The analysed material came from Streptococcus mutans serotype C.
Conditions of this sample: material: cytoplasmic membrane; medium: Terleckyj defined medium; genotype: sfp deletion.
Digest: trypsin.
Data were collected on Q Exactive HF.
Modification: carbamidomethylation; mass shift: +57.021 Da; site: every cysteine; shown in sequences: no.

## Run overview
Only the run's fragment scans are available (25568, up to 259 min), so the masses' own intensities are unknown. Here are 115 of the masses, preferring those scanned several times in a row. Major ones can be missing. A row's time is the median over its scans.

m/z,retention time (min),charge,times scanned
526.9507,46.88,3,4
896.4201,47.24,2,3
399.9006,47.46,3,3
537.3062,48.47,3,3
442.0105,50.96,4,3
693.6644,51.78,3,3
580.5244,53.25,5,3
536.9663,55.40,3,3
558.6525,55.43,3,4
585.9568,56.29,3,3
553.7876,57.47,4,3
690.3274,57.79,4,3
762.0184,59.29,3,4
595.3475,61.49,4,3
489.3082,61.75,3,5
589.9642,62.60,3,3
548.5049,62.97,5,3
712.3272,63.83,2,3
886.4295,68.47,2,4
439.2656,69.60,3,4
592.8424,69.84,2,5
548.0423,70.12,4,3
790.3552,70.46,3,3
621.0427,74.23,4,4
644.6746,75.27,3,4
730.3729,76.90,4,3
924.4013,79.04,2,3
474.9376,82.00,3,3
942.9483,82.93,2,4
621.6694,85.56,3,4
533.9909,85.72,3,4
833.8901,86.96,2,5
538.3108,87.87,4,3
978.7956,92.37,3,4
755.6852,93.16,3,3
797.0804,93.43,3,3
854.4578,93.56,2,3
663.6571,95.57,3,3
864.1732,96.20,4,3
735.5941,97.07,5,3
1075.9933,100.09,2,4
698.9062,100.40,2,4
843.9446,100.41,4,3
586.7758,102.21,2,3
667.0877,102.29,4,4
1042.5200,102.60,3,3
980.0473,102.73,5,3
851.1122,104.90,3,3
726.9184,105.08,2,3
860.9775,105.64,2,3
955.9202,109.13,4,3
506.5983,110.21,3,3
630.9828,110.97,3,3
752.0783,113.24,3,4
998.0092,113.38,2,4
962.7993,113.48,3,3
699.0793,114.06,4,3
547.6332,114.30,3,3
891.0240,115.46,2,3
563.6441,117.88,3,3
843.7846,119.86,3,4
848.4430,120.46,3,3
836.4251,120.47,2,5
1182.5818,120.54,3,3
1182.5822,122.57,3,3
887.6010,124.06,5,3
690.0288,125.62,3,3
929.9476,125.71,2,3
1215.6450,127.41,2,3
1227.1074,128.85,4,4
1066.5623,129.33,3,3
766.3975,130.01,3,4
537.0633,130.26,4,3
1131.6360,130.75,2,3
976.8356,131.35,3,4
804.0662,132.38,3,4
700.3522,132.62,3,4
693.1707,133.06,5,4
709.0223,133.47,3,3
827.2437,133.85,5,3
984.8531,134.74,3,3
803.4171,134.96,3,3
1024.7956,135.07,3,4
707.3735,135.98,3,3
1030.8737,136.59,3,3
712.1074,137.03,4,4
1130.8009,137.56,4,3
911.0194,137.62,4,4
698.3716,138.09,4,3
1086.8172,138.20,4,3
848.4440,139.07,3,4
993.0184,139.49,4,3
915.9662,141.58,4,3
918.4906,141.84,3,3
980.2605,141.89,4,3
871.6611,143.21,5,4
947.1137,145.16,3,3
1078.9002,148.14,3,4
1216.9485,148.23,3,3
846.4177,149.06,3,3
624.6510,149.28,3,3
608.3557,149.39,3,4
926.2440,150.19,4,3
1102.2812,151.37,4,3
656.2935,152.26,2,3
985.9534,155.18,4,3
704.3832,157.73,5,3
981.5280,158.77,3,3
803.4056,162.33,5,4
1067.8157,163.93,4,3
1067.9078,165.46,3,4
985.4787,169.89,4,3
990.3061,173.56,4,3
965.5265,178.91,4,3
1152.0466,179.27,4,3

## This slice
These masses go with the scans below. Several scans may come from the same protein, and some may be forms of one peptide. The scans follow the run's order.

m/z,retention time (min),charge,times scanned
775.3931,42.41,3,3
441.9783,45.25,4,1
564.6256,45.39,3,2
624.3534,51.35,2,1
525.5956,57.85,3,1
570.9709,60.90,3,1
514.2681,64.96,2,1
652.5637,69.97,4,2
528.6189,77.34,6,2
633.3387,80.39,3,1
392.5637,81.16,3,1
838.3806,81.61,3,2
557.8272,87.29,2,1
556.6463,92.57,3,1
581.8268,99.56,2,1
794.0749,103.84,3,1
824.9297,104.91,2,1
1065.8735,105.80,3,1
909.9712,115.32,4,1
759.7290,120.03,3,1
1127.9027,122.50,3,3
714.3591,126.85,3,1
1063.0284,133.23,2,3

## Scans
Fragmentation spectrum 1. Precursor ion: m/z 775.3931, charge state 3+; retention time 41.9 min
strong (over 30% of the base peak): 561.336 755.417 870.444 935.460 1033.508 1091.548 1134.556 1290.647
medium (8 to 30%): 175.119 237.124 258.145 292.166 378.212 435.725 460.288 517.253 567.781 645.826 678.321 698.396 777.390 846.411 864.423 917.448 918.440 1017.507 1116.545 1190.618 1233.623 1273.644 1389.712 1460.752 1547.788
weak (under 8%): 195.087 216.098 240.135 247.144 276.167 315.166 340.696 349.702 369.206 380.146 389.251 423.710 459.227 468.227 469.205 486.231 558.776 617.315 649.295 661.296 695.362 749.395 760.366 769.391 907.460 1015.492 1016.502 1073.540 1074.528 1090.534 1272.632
Proposed peptide: no confident match

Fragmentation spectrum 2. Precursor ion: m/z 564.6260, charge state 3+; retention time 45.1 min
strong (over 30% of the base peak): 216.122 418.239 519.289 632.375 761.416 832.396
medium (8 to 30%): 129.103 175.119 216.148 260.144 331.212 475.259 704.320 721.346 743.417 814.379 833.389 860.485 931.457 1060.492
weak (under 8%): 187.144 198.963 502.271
Proposed peptide: MKIESDQVEITSGVR (secure)
Peak identities: 175.119 y1 | 260.144 b2 | 331.212 y3 | 418.239 y4 | 502.271 b4 | 519.289 y5 | 632.375 y6 | 704.320 b6 | 743.417 y7-H2O | 761.416 y7 | 814.379 b7-H2O | 832.396 b7 | 860.485 y8 | 931.457 b8 | 1060.492 b9

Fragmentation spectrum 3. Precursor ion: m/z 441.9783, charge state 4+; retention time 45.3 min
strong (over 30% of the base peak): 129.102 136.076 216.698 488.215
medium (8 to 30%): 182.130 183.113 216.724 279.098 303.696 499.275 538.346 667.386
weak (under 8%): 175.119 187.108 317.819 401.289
Proposed peptide: QVYDVYDSKEHLLR (probable)
Peak identities: 136.076 immonium Y | 175.119 y1 | 279.098 int. YD | 401.289 y3 | 488.215 b4-H2O | 499.275 y8^2 | 538.346 y4 | 667.386 y5

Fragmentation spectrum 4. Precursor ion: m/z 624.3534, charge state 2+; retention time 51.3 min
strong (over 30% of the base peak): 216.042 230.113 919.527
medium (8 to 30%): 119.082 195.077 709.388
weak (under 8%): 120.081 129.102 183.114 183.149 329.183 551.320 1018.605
Proposed peptide: TQVPISAGYLAK (probable)
Peak identities: 129.102 y1-H2O | 230.113 b2 | 329.183 b3 | 551.320 y5 | 709.388 y7 | 919.527 y9 | 1018.605 y10

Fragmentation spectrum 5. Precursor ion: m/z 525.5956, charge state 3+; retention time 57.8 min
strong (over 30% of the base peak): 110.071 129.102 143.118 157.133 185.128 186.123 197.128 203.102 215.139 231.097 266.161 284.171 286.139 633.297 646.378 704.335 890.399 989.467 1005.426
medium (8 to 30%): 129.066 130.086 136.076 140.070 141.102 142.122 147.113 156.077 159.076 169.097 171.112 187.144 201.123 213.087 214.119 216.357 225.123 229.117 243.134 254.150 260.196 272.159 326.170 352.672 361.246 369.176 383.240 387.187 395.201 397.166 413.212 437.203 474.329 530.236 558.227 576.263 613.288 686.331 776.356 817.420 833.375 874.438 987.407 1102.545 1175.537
Proposed peptide: EITELDGIAGYEHK (secure)
Peak identities: 110.071 immonium H | 129.102 y1-H2O | 130.086 y1-NH3 | 136.076 immonium Y | 147.113 y1 | 215.139 a2 | 225.123 b2-H2O | 243.134 b2 | 266.161 y2-H2O | 284.171 y2 | 286.139 int. LDG | 326.170 b3-H2O | 352.672 y6^2 | 395.201 y3-H2O | 413.212 y3 | 633.297 y5 | 704.335 y6 | 817.420 y7 | 874.438 y8 | 989.467 y9 | 1102.545 y10

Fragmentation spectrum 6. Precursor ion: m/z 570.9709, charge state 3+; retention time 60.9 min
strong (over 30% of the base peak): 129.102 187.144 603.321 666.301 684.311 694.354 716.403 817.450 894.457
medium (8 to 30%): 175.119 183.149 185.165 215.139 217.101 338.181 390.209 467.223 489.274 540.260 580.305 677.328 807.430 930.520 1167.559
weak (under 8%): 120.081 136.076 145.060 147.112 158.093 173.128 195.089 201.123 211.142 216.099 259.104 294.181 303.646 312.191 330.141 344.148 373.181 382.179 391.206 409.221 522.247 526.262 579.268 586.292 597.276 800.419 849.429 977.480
Proposed peptide: HGLTMGSPITLNVTNR (secure)
Peak identities: 158.093 y1-NH3 | 173.128 int. VT-CO | 175.119 y1 | 183.149 int. PI-CO | 187.144 int. LT-CO | 195.089 b2 | 201.123 int. VT | 211.142 int. PI | 215.139 int. LT | 216.099 int. TN | 294.181 int. PIT-H2O | 312.191 int. PIT | 373.181 y3-NH3 | 382.179 b8-H2O^2 | 390.209 y3 | 391.206 b4-H2O | 409.221 b4 | 489.274 y4 | 522.247 b5-H2O | 540.260 b5 | 579.268 b6-H2O | 586.292 y5-NH3 | 597.276 b6 | 603.321 y5 | 666.301 b7-H2O | 684.311 b7 | 716.403 y6 | 800.419 y7-NH3 | 817.450 y7 | 894.457 b9 | 930.520 y8 | 977.480 b10-H2O
Probably co-isolated: GSNATISGESLNLEYR (3+), giving 145.060 b2 | 259.104 b3 | 330.141 b4 | 338.181 y2 | 467.223 y3 | 580.305 y4 | 694.354 y5 | 807.430 y6 | 1167.559 y10

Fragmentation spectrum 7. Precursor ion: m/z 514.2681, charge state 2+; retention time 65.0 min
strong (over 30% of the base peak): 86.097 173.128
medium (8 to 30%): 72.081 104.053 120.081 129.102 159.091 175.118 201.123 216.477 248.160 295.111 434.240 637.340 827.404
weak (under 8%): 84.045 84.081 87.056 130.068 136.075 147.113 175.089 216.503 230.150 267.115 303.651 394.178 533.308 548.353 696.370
Proposed peptide: SLMYVWTK (secure)
Peak identities: 72.081 immonium V | 84.081 immonium K-NH3 | 86.097 immonium L/I | 104.053 immonium M | 129.102 y1-H2O | 136.075 immonium Y | 147.113 y1 | 159.091 immonium W | 173.128 a2 | 201.123 b2 | 230.150 y2-H2O | 248.160 y2 | 267.115 int. MY-CO | 295.111 int. MY | 394.178 int. MYV | 434.240 y3 | 533.308 y4 | 696.370 y5 | 827.404 y6

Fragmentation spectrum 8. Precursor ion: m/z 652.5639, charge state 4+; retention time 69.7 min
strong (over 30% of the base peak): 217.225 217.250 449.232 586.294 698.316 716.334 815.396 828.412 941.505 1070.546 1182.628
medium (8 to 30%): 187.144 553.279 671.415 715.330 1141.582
Proposed peptide: TLNHSYVNSSDFTAELLEHTNSK (probable)
Peak identities: 187.144 a2 | 449.232 y4 | 553.279 b5 | 586.294 y5 | 698.316 b6-H2O | 715.330 y6 | 716.334 b6 | 815.396 b7 | 828.412 y7 | 941.505 y8 | 1070.546 y9 | 1141.582 y10

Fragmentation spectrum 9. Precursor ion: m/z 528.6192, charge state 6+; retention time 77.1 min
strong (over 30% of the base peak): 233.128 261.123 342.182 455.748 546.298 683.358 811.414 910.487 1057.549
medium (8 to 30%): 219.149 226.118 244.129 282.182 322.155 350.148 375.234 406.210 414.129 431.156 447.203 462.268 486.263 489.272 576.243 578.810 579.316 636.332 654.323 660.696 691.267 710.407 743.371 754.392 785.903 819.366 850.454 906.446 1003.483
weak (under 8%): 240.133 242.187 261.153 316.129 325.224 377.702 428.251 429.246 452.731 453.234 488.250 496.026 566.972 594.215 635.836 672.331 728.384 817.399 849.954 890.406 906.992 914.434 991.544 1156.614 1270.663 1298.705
Proposed peptide: no peptide assigned

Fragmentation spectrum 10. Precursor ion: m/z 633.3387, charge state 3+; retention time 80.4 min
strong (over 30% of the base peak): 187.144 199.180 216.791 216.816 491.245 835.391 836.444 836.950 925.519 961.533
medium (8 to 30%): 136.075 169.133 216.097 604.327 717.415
Proposed peptide: LTNTQEHILMLLSQEK (probable)
Peak identities: 187.144 a2 | 491.245 y4 | 604.327 y5 | 717.415 y6 | 961.533 y8

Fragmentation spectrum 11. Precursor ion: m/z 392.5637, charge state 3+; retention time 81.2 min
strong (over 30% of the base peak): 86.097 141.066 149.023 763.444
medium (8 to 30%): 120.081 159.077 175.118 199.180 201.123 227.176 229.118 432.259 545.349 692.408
Proposed peptide: ADLLAFLKER (secure)
Peak identities: 86.097 immonium L/I | 120.081 immonium F | 159.077 a2 | 175.118 y1 | 199.180 int. LL-CO | 201.123 int. DL-CO | 227.176 int. LL | 229.118 int. DL | 432.259 y3 | 545.349 y4 | 692.408 y5 | 763.444 y6

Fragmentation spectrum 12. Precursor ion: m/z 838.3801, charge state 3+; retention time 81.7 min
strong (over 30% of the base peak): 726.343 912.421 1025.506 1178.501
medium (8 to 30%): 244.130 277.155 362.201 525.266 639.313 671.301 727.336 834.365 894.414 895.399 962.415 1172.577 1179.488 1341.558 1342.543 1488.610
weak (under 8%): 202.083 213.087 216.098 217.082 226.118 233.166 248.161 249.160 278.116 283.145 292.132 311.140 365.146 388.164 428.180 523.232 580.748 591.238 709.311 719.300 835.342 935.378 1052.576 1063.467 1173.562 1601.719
Proposed peptide: KDPDSQYQTDYFIWSNYNTK (secure)
Peak identities: 202.083 int. SN | 213.087 int. DP | 216.098 int. SQ | 217.082 int. TD | 226.118 b2-H2O | 244.130 b2 | 248.161 y2 | 278.116 int. NY | 283.145 int. YF-CO | 292.132 int. QY | 311.140 int. YF | 362.201 y3 | 365.146 int. SNY | 388.164 int. WSN | 428.180 int. PDSQ | 523.232 b9-H2O^2 | 525.266 y4 | 580.748 b10-H2O^2 | 591.238 int. PDSQY | 639.313 y5 | 671.301 b6 | 709.311 y6-NH3 | 719.300 int. PDSQYQ | 726.343 y6 | 834.365 b7 | 894.414 b14^2 | 895.399 y7-NH3 | 912.421 y7 | 962.415 b8 | 1025.506 y8 | 1063.467 b9 | 1172.577 y9 | 1178.501 b10 | 1341.558 b11 | 1488.610 b12 | 1601.719 b13

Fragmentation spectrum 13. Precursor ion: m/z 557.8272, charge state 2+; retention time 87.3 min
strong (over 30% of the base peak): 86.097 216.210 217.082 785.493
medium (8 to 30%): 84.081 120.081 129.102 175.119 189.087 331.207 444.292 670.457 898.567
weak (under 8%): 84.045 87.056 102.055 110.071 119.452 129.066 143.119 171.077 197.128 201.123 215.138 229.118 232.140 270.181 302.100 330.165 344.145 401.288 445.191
Proposed peptide: TDLDLLIVGR (secure)
Peak identities: 86.097 immonium L/I | 175.119 y1 | 189.087 a2 | 201.123 int. DL-CO | 217.082 b2 | 229.118 int. DL | 232.140 y2 | 270.181 int. IVG | 330.165 b3 | 331.207 y3 | 344.145 int. DLD | 444.292 y4 | 445.191 b4 | 670.457 y6 | 785.493 y7 | 898.567 y8

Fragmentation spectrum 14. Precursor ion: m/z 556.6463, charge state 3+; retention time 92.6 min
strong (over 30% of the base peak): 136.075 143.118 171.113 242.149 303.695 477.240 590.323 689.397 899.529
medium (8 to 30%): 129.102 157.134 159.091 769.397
Proposed peptide: AVAIGGWNPLVISSQR (probable)
Peak identities: 143.118 a2 | 159.091 immonium W | 171.113 b2 | 242.149 b3 | 477.240 y4 | 590.323 y5 | 689.397 y6 | 769.397 b8 | 899.529 y8

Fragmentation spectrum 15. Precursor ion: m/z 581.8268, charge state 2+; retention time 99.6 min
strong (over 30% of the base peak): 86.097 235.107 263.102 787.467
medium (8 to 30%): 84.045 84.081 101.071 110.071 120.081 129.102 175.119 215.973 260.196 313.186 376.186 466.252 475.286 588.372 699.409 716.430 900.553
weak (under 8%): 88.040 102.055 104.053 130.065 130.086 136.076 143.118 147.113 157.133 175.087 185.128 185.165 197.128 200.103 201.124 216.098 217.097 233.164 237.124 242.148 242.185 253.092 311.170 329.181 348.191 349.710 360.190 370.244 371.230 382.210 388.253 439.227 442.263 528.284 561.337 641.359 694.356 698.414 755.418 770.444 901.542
Proposed peptide: DFLAQLSQLK (secure)
Peak identities: 84.045 immonium Q-NH3 | 84.081 immonium K-NH3 | 86.097 immonium L/I | 88.040 a1 | 101.071 immonium Q | 120.081 immonium F | 129.102 y1-H2O | 130.086 y1-NH3 | 147.113 y1 | 157.133 int. LA-CO | 185.128 int. LA | 200.103 int. AQ | 201.124 int. LS | 216.098 int. SQ | 235.107 a2 | 242.148 int. QL | 242.185 y2-H2O | 260.196 y2 | 263.102 b2 | 311.170 int. QLS-H2O | 313.186 int. LAQ | 329.181 int. QLS | 348.191 a3 | 349.710 y6-H2O^2 | 370.244 y3-H2O | 371.230 y3-NH3 | 376.186 b3 | 388.253 y3 | 442.263 y8-NH3^2 | 475.286 y4 | 588.372 y5 | 698.414 y6-H2O | 699.409 y6-NH3 | 716.430 y6 | 770.444 y7-NH3 | 787.467 y7 | 900.553 y8

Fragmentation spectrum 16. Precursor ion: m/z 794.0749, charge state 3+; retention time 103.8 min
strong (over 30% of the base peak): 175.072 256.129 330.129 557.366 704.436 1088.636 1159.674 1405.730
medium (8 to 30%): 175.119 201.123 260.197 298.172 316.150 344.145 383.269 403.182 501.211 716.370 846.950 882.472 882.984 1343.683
Proposed peptide: SSVDDLASSLDMAGAQKFPSLIK (probable)
Peak identities: 175.072 b2 | 201.123 int. SL | 256.129 b3-H2O | 260.197 y2 | 316.150 int. SLD | 330.129 int. VDD | 344.145 int. DDL | 403.182 int. SSLD | 557.366 y5 | 704.436 y6 | 846.950 y16^2 | 882.472 y17^2 | 1088.636 y10 | 1159.674 y11 | 1405.730 y13

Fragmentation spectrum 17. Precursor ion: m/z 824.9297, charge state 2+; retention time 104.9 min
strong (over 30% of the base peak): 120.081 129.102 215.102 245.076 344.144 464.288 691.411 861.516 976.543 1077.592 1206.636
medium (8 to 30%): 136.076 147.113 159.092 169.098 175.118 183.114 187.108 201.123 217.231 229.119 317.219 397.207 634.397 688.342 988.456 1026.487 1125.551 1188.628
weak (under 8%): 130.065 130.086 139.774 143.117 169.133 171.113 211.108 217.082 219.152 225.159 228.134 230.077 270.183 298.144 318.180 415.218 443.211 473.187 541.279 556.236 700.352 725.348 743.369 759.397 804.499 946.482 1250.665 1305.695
Proposed peptide: VDEVETDGLGGLFGIK (secure)
Peak identities: 120.081 immonium F | 129.102 y1-H2O | 130.086 y1-NH3 | 143.117 int. GL-CO | 147.113 y1 | 171.113 int. GL | 187.108 a2 | 201.123 int. EV-CO | 211.108 int. EV-H2O | 215.102 b2 | 217.082 int. TD | 228.134 int. GLG | 229.119 int. EV | 245.076 int. DE | 317.219 y3 | 318.180 int. GLF | 344.144 b3 | 415.218 a4 | 443.211 b4 | 464.288 y4 | 473.187 int. DEVE | 634.397 y6 | 691.411 y7 | 804.499 y8 | 861.516 y9 | 976.543 y10 | 1077.592 y11 | 1188.628 y12-H2O | 1206.636 y12 | 1305.695 y13

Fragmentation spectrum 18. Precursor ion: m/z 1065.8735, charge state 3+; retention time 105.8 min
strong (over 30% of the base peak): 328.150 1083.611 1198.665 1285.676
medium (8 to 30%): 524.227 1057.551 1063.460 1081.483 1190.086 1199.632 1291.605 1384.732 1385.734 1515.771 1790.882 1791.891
Proposed peptide: no peptide assigned

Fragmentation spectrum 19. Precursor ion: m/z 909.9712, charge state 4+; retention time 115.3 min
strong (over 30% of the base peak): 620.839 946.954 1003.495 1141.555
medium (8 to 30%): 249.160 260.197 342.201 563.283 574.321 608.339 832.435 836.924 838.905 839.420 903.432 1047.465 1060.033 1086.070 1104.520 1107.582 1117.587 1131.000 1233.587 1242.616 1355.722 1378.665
Proposed peptide: VRTENISNQTVIYILSESFSDPDRVQGVNLSR (uncertain)
Peak identities: 563.283 b10-H2O^2 | 620.839 y11^2 | 838.905 y15^2 | 903.432 y16^2 | 946.954 y17^2 | 1003.495 y18^2 | 1060.033 y19^2 | 1141.555 y20^2 | 1242.616 b11 | 1355.722 b12

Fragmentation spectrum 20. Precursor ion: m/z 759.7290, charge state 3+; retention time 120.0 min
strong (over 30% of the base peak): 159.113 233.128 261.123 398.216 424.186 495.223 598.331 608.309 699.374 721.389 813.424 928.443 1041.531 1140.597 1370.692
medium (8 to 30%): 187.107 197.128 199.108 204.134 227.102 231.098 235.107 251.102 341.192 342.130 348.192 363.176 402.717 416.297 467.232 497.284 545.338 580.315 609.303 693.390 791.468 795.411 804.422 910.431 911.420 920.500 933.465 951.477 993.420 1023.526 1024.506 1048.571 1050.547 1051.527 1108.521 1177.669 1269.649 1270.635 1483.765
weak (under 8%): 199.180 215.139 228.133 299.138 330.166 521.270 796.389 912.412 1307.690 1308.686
Proposed peptide: VSPYYALLTEVLDNTTVGHGK (secure)
Peak identities: 159.113 a2 | 187.107 b2 | 197.128 int. LT-H2O | 204.134 y2 | 215.139 int. LT | 231.098 int. TE | 233.128 int. PY-CO | 235.107 int. YA | 261.123 int. PY | 330.166 int. TEV | 341.192 y3 | 348.192 int. YAL | 398.216 y4 | 424.186 int. PYY | 495.223 int. PYYA | 497.284 y5 | 521.270 y10^2 | 580.315 y6-H2O | 598.331 y6 | 608.309 int. PYYAL | 699.374 y7 | 721.389 int. PYYALL | 795.411 y8-H2O | 796.389 y8-NH3 | 813.424 y8 | 910.431 y9-H2O | 911.420 y9-NH3 | 928.443 y9 | 1023.526 y10-H2O | 1024.506 y10-NH3 | 1041.531 y10 | 1140.597 y11 | 1269.649 y12 | 1370.692 y13 | 1483.765 y14

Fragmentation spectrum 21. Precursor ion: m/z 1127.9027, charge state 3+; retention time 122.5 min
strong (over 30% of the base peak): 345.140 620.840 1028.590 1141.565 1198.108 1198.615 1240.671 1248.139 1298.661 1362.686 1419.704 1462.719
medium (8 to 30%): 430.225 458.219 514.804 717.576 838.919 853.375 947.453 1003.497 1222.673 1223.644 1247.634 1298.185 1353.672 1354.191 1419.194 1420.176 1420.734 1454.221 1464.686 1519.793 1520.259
Proposed peptide: TENISNQTVIYILSESFSDPDRVQGVNLSR (probable)
Peak identities: 345.140 b3 | 430.225 a4 | 458.219 b4 | 514.804 y9^2 | 620.840 y11^2 | 838.919 y15^2 | 1003.497 y18^2 | 1028.590 y9 | 1141.565 y20^2 | 1198.108 y21^2 | 1198.615 y21^2 M+1 | 1222.673 y11-H2O | 1223.644 y11-NH3 | 1240.671 y11 | 1247.634 y22^2 | 1298.185 y23^2 | 1353.672 y24-NH3^2 | 1454.221 y26-NH3^2 | 1462.719 y26^2

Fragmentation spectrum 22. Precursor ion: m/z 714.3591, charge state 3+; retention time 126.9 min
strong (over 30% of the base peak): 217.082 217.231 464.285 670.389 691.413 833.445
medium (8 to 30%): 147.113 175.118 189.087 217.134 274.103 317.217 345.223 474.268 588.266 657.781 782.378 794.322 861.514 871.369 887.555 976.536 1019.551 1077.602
Compared with scan 17, this peptide measures about 492.21 Da heavier. Shared peaks include scan 17's y1, y3, y4, y7, y9, y10 and y11.
Proposed peptide: M[Oxidation]TPFVDEVETDGLGGLFGIK (probable)
Peak identities: 147.113 y1 | 274.103 int. TDG | 317.217 y3 | 464.285 y4 | 588.266 int. PFVDE | 691.413 y7 | 861.514 y9 | 976.536 y10 | 1077.602 y11

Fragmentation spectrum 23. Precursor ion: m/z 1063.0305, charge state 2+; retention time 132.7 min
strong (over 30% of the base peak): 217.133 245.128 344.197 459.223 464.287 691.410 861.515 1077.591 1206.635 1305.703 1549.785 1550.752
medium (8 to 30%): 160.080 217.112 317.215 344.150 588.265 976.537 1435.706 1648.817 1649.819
Relative to scan 22, the neutral mass is about 16.01 Da lighter. Recurring here: scan 22's y3, y4, y7, y9, y10 and y11.
Proposed peptide: MTPFVDEVETDGLGGLFGIK (secure)
Peak identities: 217.133 int. PF-CO | 245.128 int. PF | 317.215 y3 | 344.197 int. PFV | 459.223 int. PFVD | 464.287 y4 | 588.265 int. PFVDE | 691.410 y7 | 861.515 y9 | 976.537 y10 | 1077.591 y11 | 1206.635 y12 | 1305.703 y13 | 1549.785 y15 | 1648.817 y16 | 1649.819 y16 M+1

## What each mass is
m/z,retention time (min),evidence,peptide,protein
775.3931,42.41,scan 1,unlabelled,-
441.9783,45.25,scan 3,QVYDVYDSKEHLLR,xseA
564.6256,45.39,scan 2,MKIESDQVEITSGVR,aroC
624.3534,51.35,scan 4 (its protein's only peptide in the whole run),TQVPISAGYLAK,Transcription repressor NadR (A0AAX1K180) (rests on one peptide)
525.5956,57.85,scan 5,EITELDGIAGYEHK,pepA
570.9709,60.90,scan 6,HGLTMGSPITLNVTNR,aroC
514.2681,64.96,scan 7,SLMYVWTK,ORF7
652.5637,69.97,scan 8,TLNHSYVNSSDFTAELLEHTNSK,ORF7
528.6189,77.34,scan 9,unlabelled,-
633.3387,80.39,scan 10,LTNTQEHILMLLSQEK,Zinc-dependent MarR family transcriptional regulator (A0AAX1K2R6)
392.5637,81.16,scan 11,ADLLAFLKER,xseA
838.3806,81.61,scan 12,KDPDSQYQTDYFIWSNYNTK,ORF7
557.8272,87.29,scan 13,TDLDLLIVGR,xseA
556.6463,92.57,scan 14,AVAIGGWNPLVISSQR,pepA
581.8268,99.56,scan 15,DFLAQLSQLK,ORF7
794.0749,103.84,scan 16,SSVDDLASSLDMAGAQKFPSLIK,rnr
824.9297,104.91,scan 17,VDEVETDGLGGLFGIK,pepA
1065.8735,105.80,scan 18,unlabelled,-
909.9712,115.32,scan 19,VRTENISNQTVIYILSESFSDPDRVQGVNLSR (uncertain),"ORF7, if the peptide is right"
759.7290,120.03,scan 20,VSPYYALLTEVLDNTTVGHGK,ORF7
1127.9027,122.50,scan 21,TENISNQTVIYILSESFSDPDRVQGVNLSR,ORF7
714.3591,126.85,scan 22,M[Oxidation]TPFVDEVETDGLGGLFGIK,pepA
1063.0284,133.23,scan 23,MTPFVDEVETDGLGGLFGIK,pepA

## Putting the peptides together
- Scans 2 and 6: 2 peptides of Chorismate synthase (aroC, Q8DUW1). These scans cover residues 49-79 of its 388 residues.
- Scans 3, 11 and 13: 3 peptides of Exodeoxyribonuclease 7 large subunit (xseA, Q8DVB5). These scans cover residues 192-201, 265-274 and 329-342 of its 447 residues.
- Scans 5, 14, 17, 22 and 23: 4 peptides of Glutamyl aminopeptidase (pepA, A0AAX1K2Q9). These scans cover residues 10-23, 32-51 and 85-100 of its 355 residues.
- Scans 7, 8, 12, 15, 20 and 21: 6 peptides of ORF7 protein (ORF7, O82879). These scans cover residues 410-417, 454-483, 672-681 and 704-767 of its 803 residues. Scan 19 may belong here too.